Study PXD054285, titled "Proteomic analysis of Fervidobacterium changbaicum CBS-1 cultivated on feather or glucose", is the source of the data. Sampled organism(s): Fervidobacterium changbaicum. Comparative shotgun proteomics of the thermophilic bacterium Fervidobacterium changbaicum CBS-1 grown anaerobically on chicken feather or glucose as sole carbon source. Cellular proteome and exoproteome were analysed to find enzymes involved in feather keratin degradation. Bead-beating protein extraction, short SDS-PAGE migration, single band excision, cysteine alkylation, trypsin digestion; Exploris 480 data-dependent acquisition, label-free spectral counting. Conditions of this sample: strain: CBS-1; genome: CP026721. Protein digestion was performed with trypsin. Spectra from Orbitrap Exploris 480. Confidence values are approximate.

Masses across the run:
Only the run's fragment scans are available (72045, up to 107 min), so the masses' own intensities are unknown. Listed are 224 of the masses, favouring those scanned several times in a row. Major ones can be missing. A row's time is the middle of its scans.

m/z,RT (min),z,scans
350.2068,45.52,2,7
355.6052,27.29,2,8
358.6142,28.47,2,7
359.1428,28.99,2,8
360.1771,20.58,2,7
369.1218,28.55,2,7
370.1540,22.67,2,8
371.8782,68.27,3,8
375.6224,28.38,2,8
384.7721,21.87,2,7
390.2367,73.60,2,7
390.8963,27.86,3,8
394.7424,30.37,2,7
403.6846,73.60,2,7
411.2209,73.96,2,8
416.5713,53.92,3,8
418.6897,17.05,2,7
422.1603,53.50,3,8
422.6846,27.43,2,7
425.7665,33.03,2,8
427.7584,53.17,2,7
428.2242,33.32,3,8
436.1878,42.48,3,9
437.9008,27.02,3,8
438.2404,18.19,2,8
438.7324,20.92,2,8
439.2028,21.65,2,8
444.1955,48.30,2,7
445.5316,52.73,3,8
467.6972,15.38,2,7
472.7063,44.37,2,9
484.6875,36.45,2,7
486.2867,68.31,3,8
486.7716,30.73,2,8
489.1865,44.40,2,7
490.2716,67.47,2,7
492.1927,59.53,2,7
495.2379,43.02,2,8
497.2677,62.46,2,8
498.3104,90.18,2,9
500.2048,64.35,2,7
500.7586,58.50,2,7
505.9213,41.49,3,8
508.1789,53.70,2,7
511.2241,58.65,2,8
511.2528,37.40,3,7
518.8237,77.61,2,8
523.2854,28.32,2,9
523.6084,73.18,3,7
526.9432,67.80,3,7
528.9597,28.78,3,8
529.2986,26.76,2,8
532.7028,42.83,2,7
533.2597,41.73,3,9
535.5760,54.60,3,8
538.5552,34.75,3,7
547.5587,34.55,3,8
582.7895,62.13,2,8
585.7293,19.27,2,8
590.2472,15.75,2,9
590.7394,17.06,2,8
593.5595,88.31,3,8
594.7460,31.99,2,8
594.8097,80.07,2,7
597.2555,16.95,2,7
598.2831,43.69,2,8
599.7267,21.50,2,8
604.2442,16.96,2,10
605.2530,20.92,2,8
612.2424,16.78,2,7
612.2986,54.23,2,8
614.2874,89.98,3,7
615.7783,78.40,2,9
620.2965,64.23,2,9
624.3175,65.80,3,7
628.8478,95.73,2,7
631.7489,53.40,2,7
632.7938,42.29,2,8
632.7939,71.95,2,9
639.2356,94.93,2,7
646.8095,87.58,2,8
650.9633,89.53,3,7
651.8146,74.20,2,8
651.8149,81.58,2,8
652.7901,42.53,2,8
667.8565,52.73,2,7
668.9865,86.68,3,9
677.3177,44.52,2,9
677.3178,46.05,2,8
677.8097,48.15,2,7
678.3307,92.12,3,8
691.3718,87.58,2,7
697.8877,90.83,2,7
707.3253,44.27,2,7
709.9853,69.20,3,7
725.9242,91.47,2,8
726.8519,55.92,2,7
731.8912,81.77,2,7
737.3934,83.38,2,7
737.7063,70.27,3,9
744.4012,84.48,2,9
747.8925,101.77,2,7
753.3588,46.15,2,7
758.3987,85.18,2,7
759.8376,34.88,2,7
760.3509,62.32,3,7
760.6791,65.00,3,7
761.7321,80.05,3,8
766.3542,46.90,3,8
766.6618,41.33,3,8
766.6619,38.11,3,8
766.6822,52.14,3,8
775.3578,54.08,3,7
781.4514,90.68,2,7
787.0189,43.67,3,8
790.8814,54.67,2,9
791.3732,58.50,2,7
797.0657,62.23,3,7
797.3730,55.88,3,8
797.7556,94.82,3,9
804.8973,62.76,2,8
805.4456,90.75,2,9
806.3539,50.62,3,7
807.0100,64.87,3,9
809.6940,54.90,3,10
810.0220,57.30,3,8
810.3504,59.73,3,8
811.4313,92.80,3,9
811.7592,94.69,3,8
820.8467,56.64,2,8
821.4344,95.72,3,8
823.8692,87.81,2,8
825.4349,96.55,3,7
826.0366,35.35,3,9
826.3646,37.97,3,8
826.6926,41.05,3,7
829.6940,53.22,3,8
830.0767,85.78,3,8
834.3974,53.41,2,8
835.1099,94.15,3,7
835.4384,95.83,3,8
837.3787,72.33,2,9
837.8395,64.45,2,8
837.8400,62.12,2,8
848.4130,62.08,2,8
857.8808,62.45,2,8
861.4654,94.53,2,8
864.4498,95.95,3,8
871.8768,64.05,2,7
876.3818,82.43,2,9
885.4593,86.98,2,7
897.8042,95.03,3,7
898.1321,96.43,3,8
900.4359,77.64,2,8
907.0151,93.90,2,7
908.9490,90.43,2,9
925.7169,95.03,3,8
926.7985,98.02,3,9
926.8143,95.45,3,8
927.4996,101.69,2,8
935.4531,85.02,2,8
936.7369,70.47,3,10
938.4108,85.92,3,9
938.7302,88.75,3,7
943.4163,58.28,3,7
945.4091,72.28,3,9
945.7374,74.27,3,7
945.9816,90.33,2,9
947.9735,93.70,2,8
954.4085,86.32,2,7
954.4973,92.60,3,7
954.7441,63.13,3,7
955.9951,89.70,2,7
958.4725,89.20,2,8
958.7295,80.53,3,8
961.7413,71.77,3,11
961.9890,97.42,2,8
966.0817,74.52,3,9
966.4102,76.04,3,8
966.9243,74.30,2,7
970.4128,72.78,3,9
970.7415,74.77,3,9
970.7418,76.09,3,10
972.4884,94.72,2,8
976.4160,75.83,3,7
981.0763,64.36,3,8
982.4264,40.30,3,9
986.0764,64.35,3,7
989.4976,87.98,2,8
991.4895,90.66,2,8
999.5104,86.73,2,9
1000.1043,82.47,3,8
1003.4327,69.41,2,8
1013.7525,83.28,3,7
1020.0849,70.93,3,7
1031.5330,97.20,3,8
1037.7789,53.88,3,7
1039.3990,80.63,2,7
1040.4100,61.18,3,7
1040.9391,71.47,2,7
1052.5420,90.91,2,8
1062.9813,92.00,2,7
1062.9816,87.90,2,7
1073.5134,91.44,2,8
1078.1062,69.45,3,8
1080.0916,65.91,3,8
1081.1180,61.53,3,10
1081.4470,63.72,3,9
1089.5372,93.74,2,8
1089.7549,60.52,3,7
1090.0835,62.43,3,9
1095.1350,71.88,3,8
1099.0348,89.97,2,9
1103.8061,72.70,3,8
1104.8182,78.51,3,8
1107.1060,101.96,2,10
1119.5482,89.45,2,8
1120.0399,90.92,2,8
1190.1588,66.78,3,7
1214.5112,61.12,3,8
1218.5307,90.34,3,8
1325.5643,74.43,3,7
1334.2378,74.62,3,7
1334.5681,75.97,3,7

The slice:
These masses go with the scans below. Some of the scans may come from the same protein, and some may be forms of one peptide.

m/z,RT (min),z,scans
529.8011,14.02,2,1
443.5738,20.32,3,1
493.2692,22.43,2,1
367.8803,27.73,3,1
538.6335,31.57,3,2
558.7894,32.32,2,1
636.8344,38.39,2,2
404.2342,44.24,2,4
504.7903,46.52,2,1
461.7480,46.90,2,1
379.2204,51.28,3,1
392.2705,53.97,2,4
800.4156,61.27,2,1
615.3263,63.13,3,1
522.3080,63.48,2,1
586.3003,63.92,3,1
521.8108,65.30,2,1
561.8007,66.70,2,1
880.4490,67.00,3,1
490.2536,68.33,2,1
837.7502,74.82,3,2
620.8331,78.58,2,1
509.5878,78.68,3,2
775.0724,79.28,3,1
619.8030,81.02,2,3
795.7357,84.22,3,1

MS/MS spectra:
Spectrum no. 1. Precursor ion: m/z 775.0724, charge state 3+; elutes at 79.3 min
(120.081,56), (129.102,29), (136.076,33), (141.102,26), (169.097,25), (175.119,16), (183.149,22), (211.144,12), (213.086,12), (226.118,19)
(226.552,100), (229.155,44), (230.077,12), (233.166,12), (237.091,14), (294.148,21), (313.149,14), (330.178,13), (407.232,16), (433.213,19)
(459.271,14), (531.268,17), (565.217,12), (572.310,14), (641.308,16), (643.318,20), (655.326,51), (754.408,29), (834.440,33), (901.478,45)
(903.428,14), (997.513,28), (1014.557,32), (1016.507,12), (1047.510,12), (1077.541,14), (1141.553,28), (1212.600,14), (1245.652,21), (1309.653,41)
Assigned peaks:
- 294.148: y2 +M[+15.9949]K
- 407.232: y3 +I
- 834.440: y8
- 997.513: y9 +Y
- 1141.553: y11 +GS
- 1212.600: y12 +A
- 1309.653: y13 +P
- 655.326: y13²⁺
- 330.178: b3 +SKN
- 754.408: b7
- 901.478: b8 +F
- 1014.557: b9 +I
- 129.102: y1-H2O
- 1245.652: y13-CH4SO
- 313.149: b3-NH3
- 141.102: PA-CO internal
- 169.097: PA internal
- 183.149: IP-CO internal
- 211.144: IP internal
- 213.086: PD internal
- 226.118: PAG internal
- 572.310: PDVLF internal
- 120.081: Imm-F
- 136.076: Imm-Y
Candidate peptides:
* SKNPDVLFIPAGSYGDAALIM[+15.9949]K (0.90)
Source protein: Branched-chain amino acid ABC transporter substrate-binding protein (CBS1_07665, A0ABX5QSY0)

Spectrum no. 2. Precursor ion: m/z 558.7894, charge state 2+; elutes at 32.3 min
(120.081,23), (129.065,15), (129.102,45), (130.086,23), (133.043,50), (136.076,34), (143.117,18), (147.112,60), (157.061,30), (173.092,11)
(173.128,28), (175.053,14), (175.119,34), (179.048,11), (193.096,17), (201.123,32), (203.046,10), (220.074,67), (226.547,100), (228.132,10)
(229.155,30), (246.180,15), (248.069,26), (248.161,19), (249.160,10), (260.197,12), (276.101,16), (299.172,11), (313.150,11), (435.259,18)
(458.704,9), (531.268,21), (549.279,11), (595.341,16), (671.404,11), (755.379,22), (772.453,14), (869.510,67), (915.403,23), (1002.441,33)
Assigned peaks:
- 147.112: y1 +K
- 248.161: y2 +T
- 671.404: y6
- 772.453: y7 +T
- 869.510: y8 +P
- 435.259: y8²⁺
- 248.069: b2 +C[+57.0215]S
- 129.102: y1-H2O
- 130.086: y1-NH3
- 133.043: a1
- 220.074: a2
- 313.150: PTN internal
Candidate peptides:
* C[+57.0215]SPTNPLVTK (0.99)
Source protein: Branched-chain amino acid ABC transporter substrate-binding protein (CBS1_07665, A0ABX5QSY0)

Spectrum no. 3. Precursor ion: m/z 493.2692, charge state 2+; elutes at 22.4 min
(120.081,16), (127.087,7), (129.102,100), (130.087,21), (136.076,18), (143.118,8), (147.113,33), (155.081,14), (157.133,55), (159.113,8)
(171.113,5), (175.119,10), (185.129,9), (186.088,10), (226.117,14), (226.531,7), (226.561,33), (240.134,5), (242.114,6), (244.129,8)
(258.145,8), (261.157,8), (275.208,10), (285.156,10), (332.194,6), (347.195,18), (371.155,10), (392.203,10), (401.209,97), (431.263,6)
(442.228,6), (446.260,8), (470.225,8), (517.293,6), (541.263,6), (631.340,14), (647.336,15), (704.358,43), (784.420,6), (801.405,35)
Assigned peaks:
- 147.113: y1 +K
- 261.157: y2 +N
- 332.194: y3 +A
- 431.263: y4 +V
- 647.336: y6 +SE
- 704.358: y7 +G
- 801.405: y8 +P
- 401.209: y8²⁺
- 185.129: b2 +AI
- 129.102: y1-H2O
- 130.087: y1-NH3
- 244.129: y2-NH3
- 392.203: y8-H2O²⁺
- 157.133: a2
- 127.087: PG-CO internal
- 143.118: VA-CO internal
- 155.081: PG internal
- 171.113: VA internal
- 186.088: AN internal
- 242.114: PGS internal
- 285.156: VAN internal
- 371.155: PGSE internal
- 470.225: PGSEV internal
- 541.263: PGSEVA internal
Candidate peptides:
* AIPGSEVANK (0.99)
Source protein: Branched-chain amino acid ABC transporter substrate-binding protein (CBS1_07665, A0ABX5QSY0)

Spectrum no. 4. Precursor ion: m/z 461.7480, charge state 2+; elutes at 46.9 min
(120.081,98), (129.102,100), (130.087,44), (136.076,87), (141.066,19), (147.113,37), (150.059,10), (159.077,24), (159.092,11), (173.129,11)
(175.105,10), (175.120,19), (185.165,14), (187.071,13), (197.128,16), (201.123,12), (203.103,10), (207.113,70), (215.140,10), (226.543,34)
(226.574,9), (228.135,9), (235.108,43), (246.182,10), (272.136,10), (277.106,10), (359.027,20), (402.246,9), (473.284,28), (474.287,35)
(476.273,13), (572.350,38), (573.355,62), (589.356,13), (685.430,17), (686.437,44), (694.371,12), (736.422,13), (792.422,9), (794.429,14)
Assigned peaks:
- 147.113: y1 +K
- 246.182: y2 +V
- 476.273: y4 +TE
- 589.356: y5 +L
- 736.422: y6 +F
- 187.071: b2 +GE
- 129.102: y1-H2O
- 130.087: y1-NH3
- 159.077: a2
- 120.081: Imm-F
Candidate peptides:
* GEFLTEVK (0.99)
Source protein: Peptidase M3 (CBS1_07060, A0AAE5XCE6)

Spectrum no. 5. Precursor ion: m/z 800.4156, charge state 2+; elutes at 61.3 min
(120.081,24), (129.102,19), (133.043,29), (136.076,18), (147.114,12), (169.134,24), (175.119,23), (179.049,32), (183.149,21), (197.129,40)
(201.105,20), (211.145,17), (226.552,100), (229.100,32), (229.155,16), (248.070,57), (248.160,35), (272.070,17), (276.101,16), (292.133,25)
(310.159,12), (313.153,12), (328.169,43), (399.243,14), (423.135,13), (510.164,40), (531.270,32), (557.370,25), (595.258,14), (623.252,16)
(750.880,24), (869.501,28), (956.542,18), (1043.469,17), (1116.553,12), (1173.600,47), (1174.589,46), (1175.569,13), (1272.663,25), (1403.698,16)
Relative to scan 2, the neutral mass is about 483.25 Da heavier. Recurring here: scan 2's y1, y2 and y8.
Assigned peaks:
- 147.114: y1 +K
- 248.160: y2 +T
- 557.370: y5 +PLV
- 869.501: y8 +PTN
- 956.542: y9 +S
- 1116.553: y10 +C[+57.0215]
- 1173.600: y11 +G
- 1272.663: y12 +V
- 1403.698: y13 +M
- 750.880: y14²⁺ +P
- 197.129: b2 +VP
- 328.169: b3 +M
- 1043.469: b10
- 129.102: y1-H2O
- 310.159: b3-H2O
- 169.134: a2
- 313.153: PTN internal
- 133.043: Imm-C(cam)
Candidate peptides:
* VPMVGC[+57.0215]SPTNPLVTK (0.99)
Source protein: Branched-chain amino acid ABC transporter substrate-binding protein (CBS1_07665, A0ABX5QSY0)

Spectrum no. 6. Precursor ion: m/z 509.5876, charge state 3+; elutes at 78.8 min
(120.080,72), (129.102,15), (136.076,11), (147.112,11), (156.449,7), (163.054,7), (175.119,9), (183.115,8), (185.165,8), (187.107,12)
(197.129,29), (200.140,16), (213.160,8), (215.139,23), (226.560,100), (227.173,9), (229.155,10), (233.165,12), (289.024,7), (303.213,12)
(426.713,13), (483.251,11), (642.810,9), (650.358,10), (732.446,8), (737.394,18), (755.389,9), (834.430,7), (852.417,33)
Assigned peaks:
- 175.119: y1 +R
- 303.213: y2 +K
- 650.358: y5 +AFE
- 737.394: y6 +S
- 852.417: y7 +D
- 426.713: y7²⁺
- 483.251: y8²⁺ +I
- 642.810: y11²⁺ +GDF
- 215.139: a2
- 120.080: Imm-F
Candidate peptides:
* ELGDFIDSAFEKR (0.99)
Source protein: Peptidase M3 (CBS1_07060, A0AAE5XCE6)

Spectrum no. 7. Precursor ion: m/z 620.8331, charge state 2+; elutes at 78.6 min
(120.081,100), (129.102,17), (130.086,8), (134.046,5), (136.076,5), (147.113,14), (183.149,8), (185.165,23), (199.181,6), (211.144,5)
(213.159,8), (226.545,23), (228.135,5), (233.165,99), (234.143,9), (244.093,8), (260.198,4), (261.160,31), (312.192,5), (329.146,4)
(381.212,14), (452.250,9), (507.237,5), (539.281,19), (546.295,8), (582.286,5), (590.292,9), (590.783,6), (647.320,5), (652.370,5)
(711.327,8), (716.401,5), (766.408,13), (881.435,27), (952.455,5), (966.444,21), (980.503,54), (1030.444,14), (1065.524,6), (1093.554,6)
Assigned peaks:
- 147.113: y1 +K
- 234.143: y2 +S
- 381.212: y3 +F
- 452.250: y4 +A
- 539.281: y5 +S
- 652.370: y6 +L
- 766.408: y7 +N
- 881.435: y8 +D
- 980.503: y9 +V
- 261.160: b2 +FI
- 129.102: y1-H2O
- 130.086: y1-NH3
- 233.165: a2
- 185.165: IV-CO internal
- 213.159: IV internal
- 228.135: NL internal
- 329.146: VDN internal
- 120.081: Imm-F
Candidate peptides:
* FIVDNLSAFSK (0.99)
Source protein: Peptidase M3 (CBS1_07060, A0AAE5XCE6)

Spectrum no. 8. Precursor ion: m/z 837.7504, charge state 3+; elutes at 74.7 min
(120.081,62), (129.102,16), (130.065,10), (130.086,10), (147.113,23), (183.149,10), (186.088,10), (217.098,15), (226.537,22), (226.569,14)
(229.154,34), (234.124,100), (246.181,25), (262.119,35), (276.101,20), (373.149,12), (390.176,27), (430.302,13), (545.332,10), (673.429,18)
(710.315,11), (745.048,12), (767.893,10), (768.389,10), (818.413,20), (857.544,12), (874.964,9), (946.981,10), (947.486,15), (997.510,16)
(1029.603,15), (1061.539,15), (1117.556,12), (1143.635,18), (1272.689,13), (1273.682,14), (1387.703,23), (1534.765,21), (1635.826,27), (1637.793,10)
Assigned peaks:
- 147.113: y1 +K
- 246.181: y2 +V
- 430.302: y4 +AI
- 545.332: y5 +D
- 673.429: y6 +K
- 857.544: y8 +AI
- 1029.603: y10 +GD
- 1143.635: y11 +N
- 1272.689: y12 +E
- 1387.703: y13 +D
- 1534.765: y14 +F
- 767.893: y14²⁺
- 1635.826: y15 +T
- 818.413: y15²⁺
- 874.964: y16²⁺ +I
- 946.981: y18²⁺ +GS
- 997.510: y19²⁺ +T
- 1061.539: y21²⁺ +GA
- 262.119: b2 +NF
- 390.176: b3 +Q
- 129.102: y1-H2O
- 130.086: y1-NH3
- 229.154: y2-NH3
- 373.149: b3-NH3
- 234.124: a2
- 186.088: QG internal
- 120.081: Imm-F
- 768.389: y14²⁺+i
- 947.486: y18²⁺+i
- 1273.682: y12+i
Candidate peptides:
* NFQGATGSITFDENGDAIKDAIVK (0.99)
Source protein: Branched-chain amino acid ABC transporter substrate-binding protein (CBS1_07665, A0ABX5QSY0)

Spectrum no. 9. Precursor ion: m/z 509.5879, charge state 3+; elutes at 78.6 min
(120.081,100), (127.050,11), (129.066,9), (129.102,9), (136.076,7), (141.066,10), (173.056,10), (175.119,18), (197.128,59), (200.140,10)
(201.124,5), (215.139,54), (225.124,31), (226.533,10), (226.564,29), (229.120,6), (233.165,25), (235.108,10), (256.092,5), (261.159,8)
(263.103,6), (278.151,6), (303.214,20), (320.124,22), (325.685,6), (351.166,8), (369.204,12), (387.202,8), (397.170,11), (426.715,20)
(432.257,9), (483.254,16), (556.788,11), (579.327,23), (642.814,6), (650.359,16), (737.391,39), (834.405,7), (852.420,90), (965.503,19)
The same precursor as scan 6 and at about the same time. Recurring here: scan 6's y1, y2, y5, y6, y7, y7²⁺, y8²⁺ and y11²⁺.
Assigned peaks:
- 175.119: y1 +R
- 303.214: y2 +K
- 432.257: y3 +E
- 579.327: y4 +F
- 650.359: y5 +A
- 325.685: y5²⁺
- 737.391: y6 +S
- 369.204: y6²⁺
- 852.420: y7 +D
- 426.715: y7²⁺
- 965.503: y8 +I
- 483.254: y8²⁺
- 556.788: y9²⁺ +F
- 642.814: y11²⁺ +GD
- 834.405: y7-H2O
- 225.124: b2-H2O
- 397.170: b4-H2O
- 215.139: a2
- 173.056: GD internal
- 201.124: ID-CO internal
- 229.120: ID internal
- 233.165: FI-CO internal
- 235.108: DF-CO internal
- 261.159: FI internal
- 263.103: DF internal
- 320.124: GDF internal
- 120.081: Imm-F
Candidate peptides:
* ELGDFIDSAFEKR (0.99)
Source protein: Peptidase M3 (CBS1_07060, A0AAE5XCE6)

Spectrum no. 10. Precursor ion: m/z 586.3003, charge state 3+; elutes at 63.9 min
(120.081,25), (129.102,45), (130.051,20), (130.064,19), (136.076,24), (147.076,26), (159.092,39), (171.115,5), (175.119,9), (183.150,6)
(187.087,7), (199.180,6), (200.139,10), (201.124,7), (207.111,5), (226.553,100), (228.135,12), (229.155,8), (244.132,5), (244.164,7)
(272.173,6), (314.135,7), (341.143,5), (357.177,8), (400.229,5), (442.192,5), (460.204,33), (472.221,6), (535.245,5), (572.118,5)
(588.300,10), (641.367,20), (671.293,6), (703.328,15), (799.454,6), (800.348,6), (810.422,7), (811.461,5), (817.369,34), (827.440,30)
Assigned peaks: no ion series assigned
Candidate peptides: no reliable match

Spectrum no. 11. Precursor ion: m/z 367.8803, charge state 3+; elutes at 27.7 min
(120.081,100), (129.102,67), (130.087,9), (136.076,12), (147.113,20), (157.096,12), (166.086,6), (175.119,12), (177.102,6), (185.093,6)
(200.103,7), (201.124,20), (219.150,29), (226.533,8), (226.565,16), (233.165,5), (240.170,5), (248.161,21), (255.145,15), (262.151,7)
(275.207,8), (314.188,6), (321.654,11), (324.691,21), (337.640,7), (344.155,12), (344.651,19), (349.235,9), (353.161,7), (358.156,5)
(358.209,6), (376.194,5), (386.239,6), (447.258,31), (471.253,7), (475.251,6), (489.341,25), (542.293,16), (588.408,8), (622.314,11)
Assigned peaks:
- 147.113: y1 +K
- 248.161: y2 +T
- 447.258: y4 +AQ
- 471.253: b4
- 542.293: b5 +A
- 129.102: y1-H2O
- 130.087: y1-NH3
- 358.209: y3-H2O
- 201.124: a2
Candidate peptides:
* DIKNALAQTK (0.99)
Source protein: Branched-chain amino acid ABC transporter substrate-binding protein (CBS1_07665, A0ABX5QSY0)

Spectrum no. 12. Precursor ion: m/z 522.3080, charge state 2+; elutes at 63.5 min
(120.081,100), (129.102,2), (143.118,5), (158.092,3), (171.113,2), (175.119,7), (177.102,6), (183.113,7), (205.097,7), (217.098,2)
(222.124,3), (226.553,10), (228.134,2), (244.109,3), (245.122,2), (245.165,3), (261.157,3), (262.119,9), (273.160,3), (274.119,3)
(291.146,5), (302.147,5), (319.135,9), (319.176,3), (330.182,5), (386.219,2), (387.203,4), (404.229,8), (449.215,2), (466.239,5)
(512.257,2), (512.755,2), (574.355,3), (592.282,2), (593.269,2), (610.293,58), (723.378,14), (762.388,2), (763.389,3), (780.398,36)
Assigned peaks:
- 261.157: y3 +GGK
- 574.355: y6 +SLI
- 228.134: b2 +LN
- 129.102: y1-H2O
Candidate peptides:
* LNELSLIGGK (0.90)
Source protein: Peptidase M3 (CBS1_07060, A0AAE5XCE6)

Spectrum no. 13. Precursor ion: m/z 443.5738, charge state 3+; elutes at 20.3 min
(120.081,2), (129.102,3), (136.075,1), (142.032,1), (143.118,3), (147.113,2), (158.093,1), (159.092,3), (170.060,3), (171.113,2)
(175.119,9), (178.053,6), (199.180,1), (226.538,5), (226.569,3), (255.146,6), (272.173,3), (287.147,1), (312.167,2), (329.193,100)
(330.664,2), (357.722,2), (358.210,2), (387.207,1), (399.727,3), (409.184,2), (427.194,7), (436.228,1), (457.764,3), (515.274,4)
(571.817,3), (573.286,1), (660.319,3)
Assigned peaks:
- 175.119: y1 +R
- 357.722: y6²⁺
- 457.764: y8²⁺ +AE
- 515.274: y9²⁺ +D
- 571.817: y10²⁺ +I
- 158.093: y1-NH3
- 272.173: a2
- 159.092: Imm-W
Candidate peptides:
* WIDAETRPGKR (0.95)
Source protein: Peptidase M3 (CBS1_07060, A0AAE5XCE6)

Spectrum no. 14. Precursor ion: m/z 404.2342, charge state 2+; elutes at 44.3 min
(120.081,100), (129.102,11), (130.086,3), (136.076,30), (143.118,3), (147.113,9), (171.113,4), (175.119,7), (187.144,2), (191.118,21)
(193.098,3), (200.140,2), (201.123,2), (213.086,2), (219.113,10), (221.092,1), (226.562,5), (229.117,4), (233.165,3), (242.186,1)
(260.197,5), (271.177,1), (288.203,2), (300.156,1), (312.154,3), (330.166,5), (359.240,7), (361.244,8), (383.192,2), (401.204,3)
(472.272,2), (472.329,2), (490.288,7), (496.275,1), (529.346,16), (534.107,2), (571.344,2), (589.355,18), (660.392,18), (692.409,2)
Assigned peaks:
- 147.113: y1 +K
- 260.197: y2 +L
- 361.244: y3 +T
- 490.288: y4 +E
- 589.355: y5 +V
- 660.392: y6 +A
- 219.113: b2 +FA
- 129.102: y1-H2O
- 130.086: y1-NH3
- 242.186: y2-H2O
- 472.272: y4-H2O
- 571.344: y5-H2O
- 191.118: a2
- 143.118: AV-CO internal
- 171.113: AV internal
- 201.123: VE-CO internal
- 229.117: VE internal
- 300.156: AVE internal
- 312.154: VET-H2O internal
- 330.166: VET internal
- 401.204: AVET internal
- 120.081: Imm-F
Candidate peptides:
* FAVETLK (0.99)
Source protein: Branched-chain amino acid ABC transporter substrate-binding protein (CBS1_07665, A0ABX5QSY0)

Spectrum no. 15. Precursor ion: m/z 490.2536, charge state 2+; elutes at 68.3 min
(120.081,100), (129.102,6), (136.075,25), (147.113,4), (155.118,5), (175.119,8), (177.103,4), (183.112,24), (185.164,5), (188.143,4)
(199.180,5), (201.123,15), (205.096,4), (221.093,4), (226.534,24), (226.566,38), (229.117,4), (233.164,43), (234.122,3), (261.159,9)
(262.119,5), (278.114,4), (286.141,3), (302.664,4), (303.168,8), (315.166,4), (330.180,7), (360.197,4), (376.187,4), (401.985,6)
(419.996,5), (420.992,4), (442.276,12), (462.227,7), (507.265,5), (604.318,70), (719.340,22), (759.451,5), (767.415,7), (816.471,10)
Assigned peaks:
- 175.119: y1 +R
- 360.197: y3 +QG
- 507.265: y4 +F
- 604.318: y5 +P
- 302.664: y5²⁺
- 719.340: y6 +D
- 261.159: b2 +FI
- 376.187: b3 +D
- 233.164: a2
- 201.123: ID-CO internal
- 229.117: ID internal
- 120.081: Imm-F
Candidate peptides:
* FIDPFQGR (0.98)
Source protein: Branched-chain amino acid ABC transporter substrate-binding protein (CBS1_07665, A0ABX5QSY0)

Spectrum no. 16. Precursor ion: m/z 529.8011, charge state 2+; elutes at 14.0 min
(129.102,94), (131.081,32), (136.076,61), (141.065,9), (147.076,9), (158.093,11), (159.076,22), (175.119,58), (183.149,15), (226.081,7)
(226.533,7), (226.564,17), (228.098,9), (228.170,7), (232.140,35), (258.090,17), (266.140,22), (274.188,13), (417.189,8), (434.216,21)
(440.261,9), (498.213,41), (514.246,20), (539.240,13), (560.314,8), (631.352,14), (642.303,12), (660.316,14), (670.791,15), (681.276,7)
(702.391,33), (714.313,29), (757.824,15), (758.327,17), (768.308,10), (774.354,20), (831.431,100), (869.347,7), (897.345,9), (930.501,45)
Assigned peaks:
- 175.119: y1 +R
- 560.314: y5
- 631.352: y6 +A
- 702.391: y7 +A
- 831.431: y8 +E
- 930.501: y9 +V
- 228.170: b2 +KV
- 158.093: y1-NH3
Candidate peptides:
* KVEAANAVTR (0.99)
Source protein: Branched-chain amino acid ABC transporter substrate-binding protein (CBS1_07665, A0ABX5QSY0)

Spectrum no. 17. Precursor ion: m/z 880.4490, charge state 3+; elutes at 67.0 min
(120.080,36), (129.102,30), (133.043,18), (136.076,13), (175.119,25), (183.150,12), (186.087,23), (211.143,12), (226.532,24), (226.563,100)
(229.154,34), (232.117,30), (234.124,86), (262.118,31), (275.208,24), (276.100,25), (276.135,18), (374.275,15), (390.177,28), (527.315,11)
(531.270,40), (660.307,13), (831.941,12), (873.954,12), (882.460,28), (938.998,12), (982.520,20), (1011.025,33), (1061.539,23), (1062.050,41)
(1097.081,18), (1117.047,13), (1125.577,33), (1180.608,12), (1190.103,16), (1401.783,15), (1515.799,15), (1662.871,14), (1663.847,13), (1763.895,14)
Relative to scan 8, this peptide measures about 128.10 Da heavier. The peaks in common include that scan's b2 and b3. Shifted by that mass, divided by the ion's charge: scan 8's y1 to 275.208 (y2 here), y2 to 374.275 (y3 here), y13 to 1515.799 (y14 here), y14 to 1662.871 (y15 here), y14²⁺ to 831.941 (y15²⁺ here).
Assigned peaks:
- 275.208: y2 +KK
- 374.275: y3 +V
- 1515.799: y14
- 1662.871: y15 +F
- 831.941: y15²⁺
- 1763.895: y16 +T
- 882.460: y16²⁺
- 938.998: y17²⁺ +I
- 982.520: y18²⁺ +S
- 1011.025: y19²⁺ +G
- 1061.539: y20²⁺ +T
- 1097.081: y21²⁺ +A
- 1125.577: y22²⁺ +G
- 262.118: b2 +NF
- 390.177: b3 +Q
- 129.102: y1-H2O
- 873.954: y16-NH3²⁺
- 1180.608: y23-H2O²⁺
- 234.124: a2
- 186.087: QG internal
- 276.135: FQ internal
- 120.080: Imm-F
Candidate peptides:
* NFQGATGSITFDENGDAIKDAIVKK (0.99)
Source protein: Branched-chain amino acid ABC transporter substrate-binding protein (CBS1_07665, A0ABX5QSY0)

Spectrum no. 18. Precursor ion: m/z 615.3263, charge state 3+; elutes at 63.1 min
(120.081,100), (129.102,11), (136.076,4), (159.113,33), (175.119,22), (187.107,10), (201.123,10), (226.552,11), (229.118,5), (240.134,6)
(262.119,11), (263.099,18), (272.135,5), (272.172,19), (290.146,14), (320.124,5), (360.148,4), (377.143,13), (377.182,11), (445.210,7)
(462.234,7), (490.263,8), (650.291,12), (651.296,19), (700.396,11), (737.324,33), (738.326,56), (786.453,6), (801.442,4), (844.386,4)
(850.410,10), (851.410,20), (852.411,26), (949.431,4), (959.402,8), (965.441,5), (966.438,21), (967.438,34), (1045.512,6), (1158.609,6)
Assigned peaks:
- 175.119: y1 +R
- 700.396: y6
- 801.442: y7 +T
- 1045.512: y9 +ED
- 187.107: b2 +SV
- 159.113: a2
Candidate peptides:
* SVEIEKLEDTPSEVIR (0.90)
Source protein: Peptidase M3 (CBS1_07060, A0AAE5XCE6)

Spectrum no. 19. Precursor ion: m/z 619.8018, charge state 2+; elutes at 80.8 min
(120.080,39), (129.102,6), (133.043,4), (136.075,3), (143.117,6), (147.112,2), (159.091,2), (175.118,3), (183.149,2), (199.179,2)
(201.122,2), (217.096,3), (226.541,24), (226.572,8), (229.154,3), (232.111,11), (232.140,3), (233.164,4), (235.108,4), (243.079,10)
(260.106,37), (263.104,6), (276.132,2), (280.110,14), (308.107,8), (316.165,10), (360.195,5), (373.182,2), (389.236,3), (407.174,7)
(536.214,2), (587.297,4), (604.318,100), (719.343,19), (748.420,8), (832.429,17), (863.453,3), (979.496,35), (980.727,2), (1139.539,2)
Against scan 15, the neutral mass is about 259.10 Da heavier. Recurring here: that scan's y1, y3, y5 and y6.
Assigned peaks:
- 175.118: y1 +R
- 232.140: y2 +G
- 360.195: y3 +Q
- 604.318: y5 +PF
- 719.343: y6 +D
- 832.429: y7 +I
- 979.496: y8 +F
- 260.106: b2 +VC[+57.0215]
- 407.174: b3 +F
- 587.297: y5-NH3
- 232.111: a2
- 276.132: FQ internal
- 280.110: C[+57.0215]F-CO internal
- 308.107: C[+57.0215]F internal
- 536.214: C[+57.0215]FID internal
- 120.080: Imm-F
- 133.043: Imm-C(cam)
Candidate peptides:
* VC[+57.0215]FIDPFQGR (0.99)
Source protein: Branched-chain amino acid ABC transporter substrate-binding protein (CBS1_07665, A0ABX5QSY0)

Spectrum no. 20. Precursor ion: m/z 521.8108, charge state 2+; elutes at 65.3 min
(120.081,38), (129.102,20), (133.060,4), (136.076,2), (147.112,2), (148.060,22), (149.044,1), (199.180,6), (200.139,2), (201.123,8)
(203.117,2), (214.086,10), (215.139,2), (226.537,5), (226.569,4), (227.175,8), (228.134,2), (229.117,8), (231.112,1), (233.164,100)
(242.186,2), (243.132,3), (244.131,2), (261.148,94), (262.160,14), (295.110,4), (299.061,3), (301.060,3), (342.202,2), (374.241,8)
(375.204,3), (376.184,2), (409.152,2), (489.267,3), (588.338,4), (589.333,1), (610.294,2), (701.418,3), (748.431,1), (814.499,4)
Assigned peaks:
- 147.112: y1 +K
- 376.184: y3 +DN
- 489.267: y4 +L
- 588.338: y5 +V
- 701.418: y6 +I
- 814.499: y7 +L
- 229.117: b2 +VE
- 342.202: b3 +L
- 129.102: y1-H2O
- 244.131: y2-NH3
- 201.123: a2
Candidate peptides:
* VELIVLDNK (0.90)
Source protein: Branched-chain amino acid ABC transporter substrate-binding protein (CBS1_07665, A0ABX5QSY0)

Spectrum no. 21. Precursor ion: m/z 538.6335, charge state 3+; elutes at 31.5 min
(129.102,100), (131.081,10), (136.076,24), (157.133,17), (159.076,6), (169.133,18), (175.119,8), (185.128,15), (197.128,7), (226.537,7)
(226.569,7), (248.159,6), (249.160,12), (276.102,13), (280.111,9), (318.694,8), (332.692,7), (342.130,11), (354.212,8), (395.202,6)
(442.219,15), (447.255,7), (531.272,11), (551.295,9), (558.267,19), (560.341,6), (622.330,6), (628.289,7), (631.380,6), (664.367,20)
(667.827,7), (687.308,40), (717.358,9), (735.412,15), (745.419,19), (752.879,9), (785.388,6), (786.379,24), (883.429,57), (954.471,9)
Assigned peaks:
- 248.159: y2 +TK
- 447.255: y4 +AQ
- 560.341: y5 +L
- 631.380: y6 +A
- 745.419: y7 +N
- 664.367: y12²⁺
- 159.076: b2 +SA
- 628.289: b6
- 129.102: y1-H2O
- 131.081: a2
Candidate peptides:
* SAKPEDIKNALAQTK (0.90)
Source protein: Branched-chain amino acid ABC transporter substrate-binding protein (CBS1_07665, A0ABX5QSY0)

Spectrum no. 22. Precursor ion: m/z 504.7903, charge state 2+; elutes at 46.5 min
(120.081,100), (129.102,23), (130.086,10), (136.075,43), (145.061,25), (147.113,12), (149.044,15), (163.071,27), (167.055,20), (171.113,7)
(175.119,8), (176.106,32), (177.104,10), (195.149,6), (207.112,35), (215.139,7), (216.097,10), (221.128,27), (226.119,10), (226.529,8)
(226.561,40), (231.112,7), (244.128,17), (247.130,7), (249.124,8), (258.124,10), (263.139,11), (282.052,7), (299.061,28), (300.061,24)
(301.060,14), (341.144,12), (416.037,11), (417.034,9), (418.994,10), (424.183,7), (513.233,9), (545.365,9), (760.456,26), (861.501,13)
Assigned peaks:
- 147.113: y1 +K
- 545.365: y5
- 760.456: y7 +SQ
- 861.501: y8 +T
- 249.124: b2 +FT
- 129.102: y1-H2O
- 130.086: y1-NH3
- 231.112: b2-H2O
- 221.128: a2
- 120.081: Imm-F
Candidate peptides:
* FTSQLTLAK (0.85)
* another sequence or form (0.15)
Source protein: Branched-chain amino acid ABC transporter substrate-binding protein (CBS1_07665, A0ABX5QSY0)

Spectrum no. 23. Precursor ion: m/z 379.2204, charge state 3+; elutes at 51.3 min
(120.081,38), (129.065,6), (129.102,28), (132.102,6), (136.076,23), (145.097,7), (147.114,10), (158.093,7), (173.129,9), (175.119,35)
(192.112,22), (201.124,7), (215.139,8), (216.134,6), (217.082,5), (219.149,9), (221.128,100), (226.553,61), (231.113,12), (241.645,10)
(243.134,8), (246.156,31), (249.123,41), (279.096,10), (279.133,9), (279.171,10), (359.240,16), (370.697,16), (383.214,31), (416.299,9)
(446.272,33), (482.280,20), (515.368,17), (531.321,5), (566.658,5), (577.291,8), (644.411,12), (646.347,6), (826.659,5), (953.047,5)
Assigned peaks:
- 175.119: y1 +R
- 246.156: y2 +A
- 359.240: y3 +L
- 446.272: y4 +S
- 216.134: b2 +SK
- 158.093: y1-NH3
- 120.081: Imm-F
Candidate peptides:
* SKFVDLSLAR (0.99)
Source protein: Peptidase M3 (CBS1_07060, A0AAE5XCE6)

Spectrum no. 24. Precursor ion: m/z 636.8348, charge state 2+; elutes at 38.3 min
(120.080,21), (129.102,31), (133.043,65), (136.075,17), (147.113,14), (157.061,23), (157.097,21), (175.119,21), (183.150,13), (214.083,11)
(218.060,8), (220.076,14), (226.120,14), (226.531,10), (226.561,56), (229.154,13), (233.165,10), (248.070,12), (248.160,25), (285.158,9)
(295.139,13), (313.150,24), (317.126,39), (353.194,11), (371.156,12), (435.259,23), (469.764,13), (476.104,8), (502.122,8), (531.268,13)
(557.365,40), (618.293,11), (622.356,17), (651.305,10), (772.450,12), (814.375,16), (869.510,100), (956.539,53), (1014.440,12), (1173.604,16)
Compared with scan 2, the neutral mass is about 156.09 Da heavier. Shared peaks include that scan's y1, y2, y7, y8 and y8²⁺.
Assigned peaks:
- 147.113: y1 +K
- 248.160: y2 +T
- 557.365: y5 +PLV
- 772.450: y7 +TN
- 869.510: y8 +P
- 435.259: y8²⁺
- 956.539: y9 +S
- 1173.604: y11 +GC[+57.0215]
- 157.097: b2 +VG
- 317.126: b3 +C[+57.0215]
- 469.764: y9-H2O²⁺
- 129.102: a2
- 218.060: GC[+57.0215] internal
- 220.076: C[+57.0215]S-CO internal
- 248.070: C[+57.0215]S internal
- 295.139: PTN-H2O internal
- 313.150: PTN internal
- 622.356: PTNPLV internal
- 133.043: Imm-C(cam)
Candidate peptides:
* VGC[+57.0215]SPTNPLVTK (0.99)
Source protein: Branched-chain amino acid ABC transporter substrate-binding protein (CBS1_07665, A0ABX5QSY0)

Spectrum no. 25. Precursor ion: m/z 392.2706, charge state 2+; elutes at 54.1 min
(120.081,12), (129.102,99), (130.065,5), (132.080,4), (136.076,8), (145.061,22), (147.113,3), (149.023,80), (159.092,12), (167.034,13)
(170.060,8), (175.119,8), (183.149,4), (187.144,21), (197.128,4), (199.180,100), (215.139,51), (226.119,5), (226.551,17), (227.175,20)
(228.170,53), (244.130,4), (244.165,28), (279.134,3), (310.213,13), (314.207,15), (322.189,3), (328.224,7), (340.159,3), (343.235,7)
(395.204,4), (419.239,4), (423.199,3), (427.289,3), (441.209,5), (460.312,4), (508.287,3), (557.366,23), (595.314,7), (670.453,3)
Assigned peaks:
- 244.165: y2 +KP
- 343.235: y3 +V
- 557.366: y5 +TI
- 670.453: y6 +I
- 227.175: b2 +LI
- 328.224: b3 +T
- 310.213: b3-H2O
- 199.180: a2
- 314.207: TIV internal
- 427.289: ITIV internal
Candidate peptides:
* LITIVKP (0.65)
* another sequence or form (0.35)
Source protein: Branched-chain amino acid ABC transporter substrate-binding protein (CBS1_07665, A0ABX5QSY0), if the peptide is right

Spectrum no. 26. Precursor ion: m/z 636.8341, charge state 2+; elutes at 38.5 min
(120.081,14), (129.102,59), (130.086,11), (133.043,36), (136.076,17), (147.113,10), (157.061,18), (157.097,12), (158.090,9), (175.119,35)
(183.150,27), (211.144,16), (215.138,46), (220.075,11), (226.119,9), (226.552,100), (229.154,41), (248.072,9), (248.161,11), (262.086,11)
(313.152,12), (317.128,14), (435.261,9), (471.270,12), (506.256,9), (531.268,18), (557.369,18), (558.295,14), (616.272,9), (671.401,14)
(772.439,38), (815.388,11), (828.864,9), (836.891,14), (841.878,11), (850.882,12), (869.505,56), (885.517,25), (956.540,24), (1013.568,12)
Same precursor as scan 24 and at about the same time. The peaks in common include scan 24's b2, b3, y1, y2, y5, y8, y8²⁺ and y9.
Assigned peaks:
- 147.113: y1 +K
- 248.161: y2 +T
- 557.369: y5 +PLV
- 671.401: y6 +N
- 869.505: y8 +PT
- 435.261: y8²⁺
- 956.540: y9 +S
- 157.097: b2 +VG
- 317.128: b3 +C[+57.0215]
- 130.086: y1-NH3
- 129.102: a2
- 313.152: PTN internal
- 133.043: Imm-C(cam)
Candidate peptides:
* VGC[+57.0215]SPTNPLVTK (0.99)
Source protein: Branched-chain amino acid ABC transporter substrate-binding protein (CBS1_07665, A0ABX5QSY0)

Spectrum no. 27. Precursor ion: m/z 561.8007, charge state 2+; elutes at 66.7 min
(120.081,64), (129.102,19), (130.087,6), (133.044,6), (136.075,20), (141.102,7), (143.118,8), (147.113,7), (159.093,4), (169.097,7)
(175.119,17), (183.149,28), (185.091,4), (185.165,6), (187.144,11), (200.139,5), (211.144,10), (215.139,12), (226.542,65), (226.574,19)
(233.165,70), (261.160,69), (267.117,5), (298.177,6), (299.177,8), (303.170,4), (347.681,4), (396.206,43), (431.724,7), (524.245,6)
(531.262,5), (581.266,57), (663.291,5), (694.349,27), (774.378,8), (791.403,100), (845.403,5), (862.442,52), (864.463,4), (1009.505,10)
Assigned peaks:
- 175.119: y1 +R
- 524.245: y4 +GYE
- 581.266: y5 +G
- 694.349: y6 +L
- 347.681: y6²⁺
- 791.403: y7 +P
- 396.206: y7²⁺
- 862.442: y8 +A
- 431.724: y8²⁺
- 1009.505: y9 +F
- 261.160: b2 +LF
- 774.378: y7-NH3
- 233.165: a2
- 141.102: AP-CO internal
- 169.097: AP internal
- 183.149: PL-CO internal
- 211.144: PL internal
- 120.081: Imm-F
- 136.075: Imm-Y
Candidate peptides:
* LFAPLGGYER (0.99)
Source protein: Peptidase M3 (CBS1_07060, A0AAE5XCE6)

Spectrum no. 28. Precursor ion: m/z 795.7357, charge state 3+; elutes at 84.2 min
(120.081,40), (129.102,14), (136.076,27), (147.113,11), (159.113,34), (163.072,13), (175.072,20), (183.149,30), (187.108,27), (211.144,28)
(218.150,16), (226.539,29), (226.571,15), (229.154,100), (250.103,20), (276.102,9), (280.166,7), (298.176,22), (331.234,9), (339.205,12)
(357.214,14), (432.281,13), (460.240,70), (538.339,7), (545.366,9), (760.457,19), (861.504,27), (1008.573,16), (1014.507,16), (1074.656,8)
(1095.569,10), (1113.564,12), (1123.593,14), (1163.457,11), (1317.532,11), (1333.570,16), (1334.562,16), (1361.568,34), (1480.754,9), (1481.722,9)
Compared with scan 22, this peptide measures about 1376.62 Da heavier. Recurring here: scan 22's y1, y5, y7 and y8.
Assigned peaks:
- 147.113: y1 +K
- 218.150: y2 +A
- 331.234: y3 +L
- 432.281: y4 +T
- 545.366: y5 +L
- 760.457: y7 +SQ
- 861.504: y8 +T
- 1008.573: y9 +F
- 1123.593: y10 +D
- 187.108: b2 +SV
- 357.214: b4 +LG
- 129.102: y1-H2O
- 339.205: b4-H2O
- 159.113: a2
- 120.081: Imm-F
- 136.076: Imm-Y
Candidate peptides:
* SVLGVASYQGGDQDFTSQLTLAK (0.99)
Source protein: Branched-chain amino acid ABC transporter substrate-binding protein (CBS1_07665, A0ABX5QSY0)

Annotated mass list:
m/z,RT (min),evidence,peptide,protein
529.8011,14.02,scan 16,KVEAANAVTR,Branched-chain amino acid ABC transporter substrate-binding protein (A0ABX5QSY0)
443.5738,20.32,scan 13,WIDAETRPGKR,Peptidase M3 (A0AAE5XCE6)
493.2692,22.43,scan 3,AIPGSEVANK,Branched-chain amino acid ABC transporter substrate-binding protein (A0ABX5QSY0)
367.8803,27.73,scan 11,DIKNALAQTK,Branched-chain amino acid ABC transporter substrate-binding protein (A0ABX5QSY0)
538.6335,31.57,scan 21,SAKPEDIKNALAQTK,Branched-chain amino acid ABC transporter substrate-binding protein (A0ABX5QSY0)
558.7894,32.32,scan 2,C[+57.0215]SPTNPLVTK,Branched-chain amino acid ABC transporter substrate-binding protein (A0ABX5QSY0)
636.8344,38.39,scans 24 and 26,VGC[+57.0215]SPTNPLVTK,Branched-chain amino acid ABC transporter substrate-binding protein (A0ABX5QSY0)
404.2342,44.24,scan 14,FAVETLK,Branched-chain amino acid ABC transporter substrate-binding protein (A0ABX5QSY0)
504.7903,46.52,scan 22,FTSQLTLAK,Branched-chain amino acid ABC transporter substrate-binding protein (A0ABX5QSY0)
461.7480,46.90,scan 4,GEFLTEVK,Peptidase M3 (A0AAE5XCE6)
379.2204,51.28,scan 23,SKFVDLSLAR,Peptidase M3 (A0AAE5XCE6)
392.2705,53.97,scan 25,LITIVKP (uncertain),"Branched-chain amino acid ABC transporter substrate-binding protein (A0ABX5QSY0), if the peptide is right"
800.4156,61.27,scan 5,VPMVGC[+57.0215]SPTNPLVTK,Branched-chain amino acid ABC transporter substrate-binding protein (A0ABX5QSY0)
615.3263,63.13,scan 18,SVEIEKLEDTPSEVIR,Peptidase M3 (A0AAE5XCE6)
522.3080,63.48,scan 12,LNELSLIGGK,Peptidase M3 (A0AAE5XCE6)
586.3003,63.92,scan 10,unknown,-
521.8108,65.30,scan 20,VELIVLDNK,Branched-chain amino acid ABC transporter substrate-binding protein (A0ABX5QSY0)
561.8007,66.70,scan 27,LFAPLGGYER,Peptidase M3 (A0AAE5XCE6)
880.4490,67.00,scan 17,NFQGATGSITFDENGDAIKDAIVKK,Branched-chain amino acid ABC transporter substrate-binding protein (A0ABX5QSY0)
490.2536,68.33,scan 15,FIDPFQGR,Branched-chain amino acid ABC transporter substrate-binding protein (A0ABX5QSY0)
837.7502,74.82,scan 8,NFQGATGSITFDENGDAIKDAIVK,Branched-chain amino acid ABC transporter substrate-binding protein (A0ABX5QSY0)
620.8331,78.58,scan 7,FIVDNLSAFSK,Peptidase M3 (A0AAE5XCE6)
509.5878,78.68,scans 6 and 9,ELGDFIDSAFEKR,Peptidase M3 (A0AAE5XCE6)
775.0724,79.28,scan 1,SKNPDVLFIPAGSYGDAALIM[+15.9949]K,Branched-chain amino acid ABC transporter substrate-binding protein (A0ABX5QSY0)
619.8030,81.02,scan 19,VC[+57.0215]FIDPFQGR,Branched-chain amino acid ABC transporter substrate-binding protein (A0ABX5QSY0)
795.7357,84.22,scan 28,SVLGVASYQGGDQDFTSQLTLAK,Branched-chain amino acid ABC transporter substrate-binding protein (A0ABX5QSY0)

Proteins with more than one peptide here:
- Scans 1, 2, 3, 5, 8, 11, 14, 15, 16, 17, 19, 20, 21, 22, 24, 26 and 28: 16 peptides of Branched-chain amino acid ABC transporter substrate-binding protein (CBS1_07665, A0ABX5QSY0). These scans cover residues 59-67, 70-79, 98-107, 110-124, 132-141, 146-152, 187-231 and 318-357 of its 371 residues. Scan 25 may belong here too.
- Scans 4, 6, 7, 9, 12, 13, 18, 23 and 27: 8 peptides of Peptidase M3 (CBS1_07060, A0AAE5XCE6). These scans cover residues 56-65, 92-101, 110-125, 229-236, 294-303 and 313-347 of its 585 residues.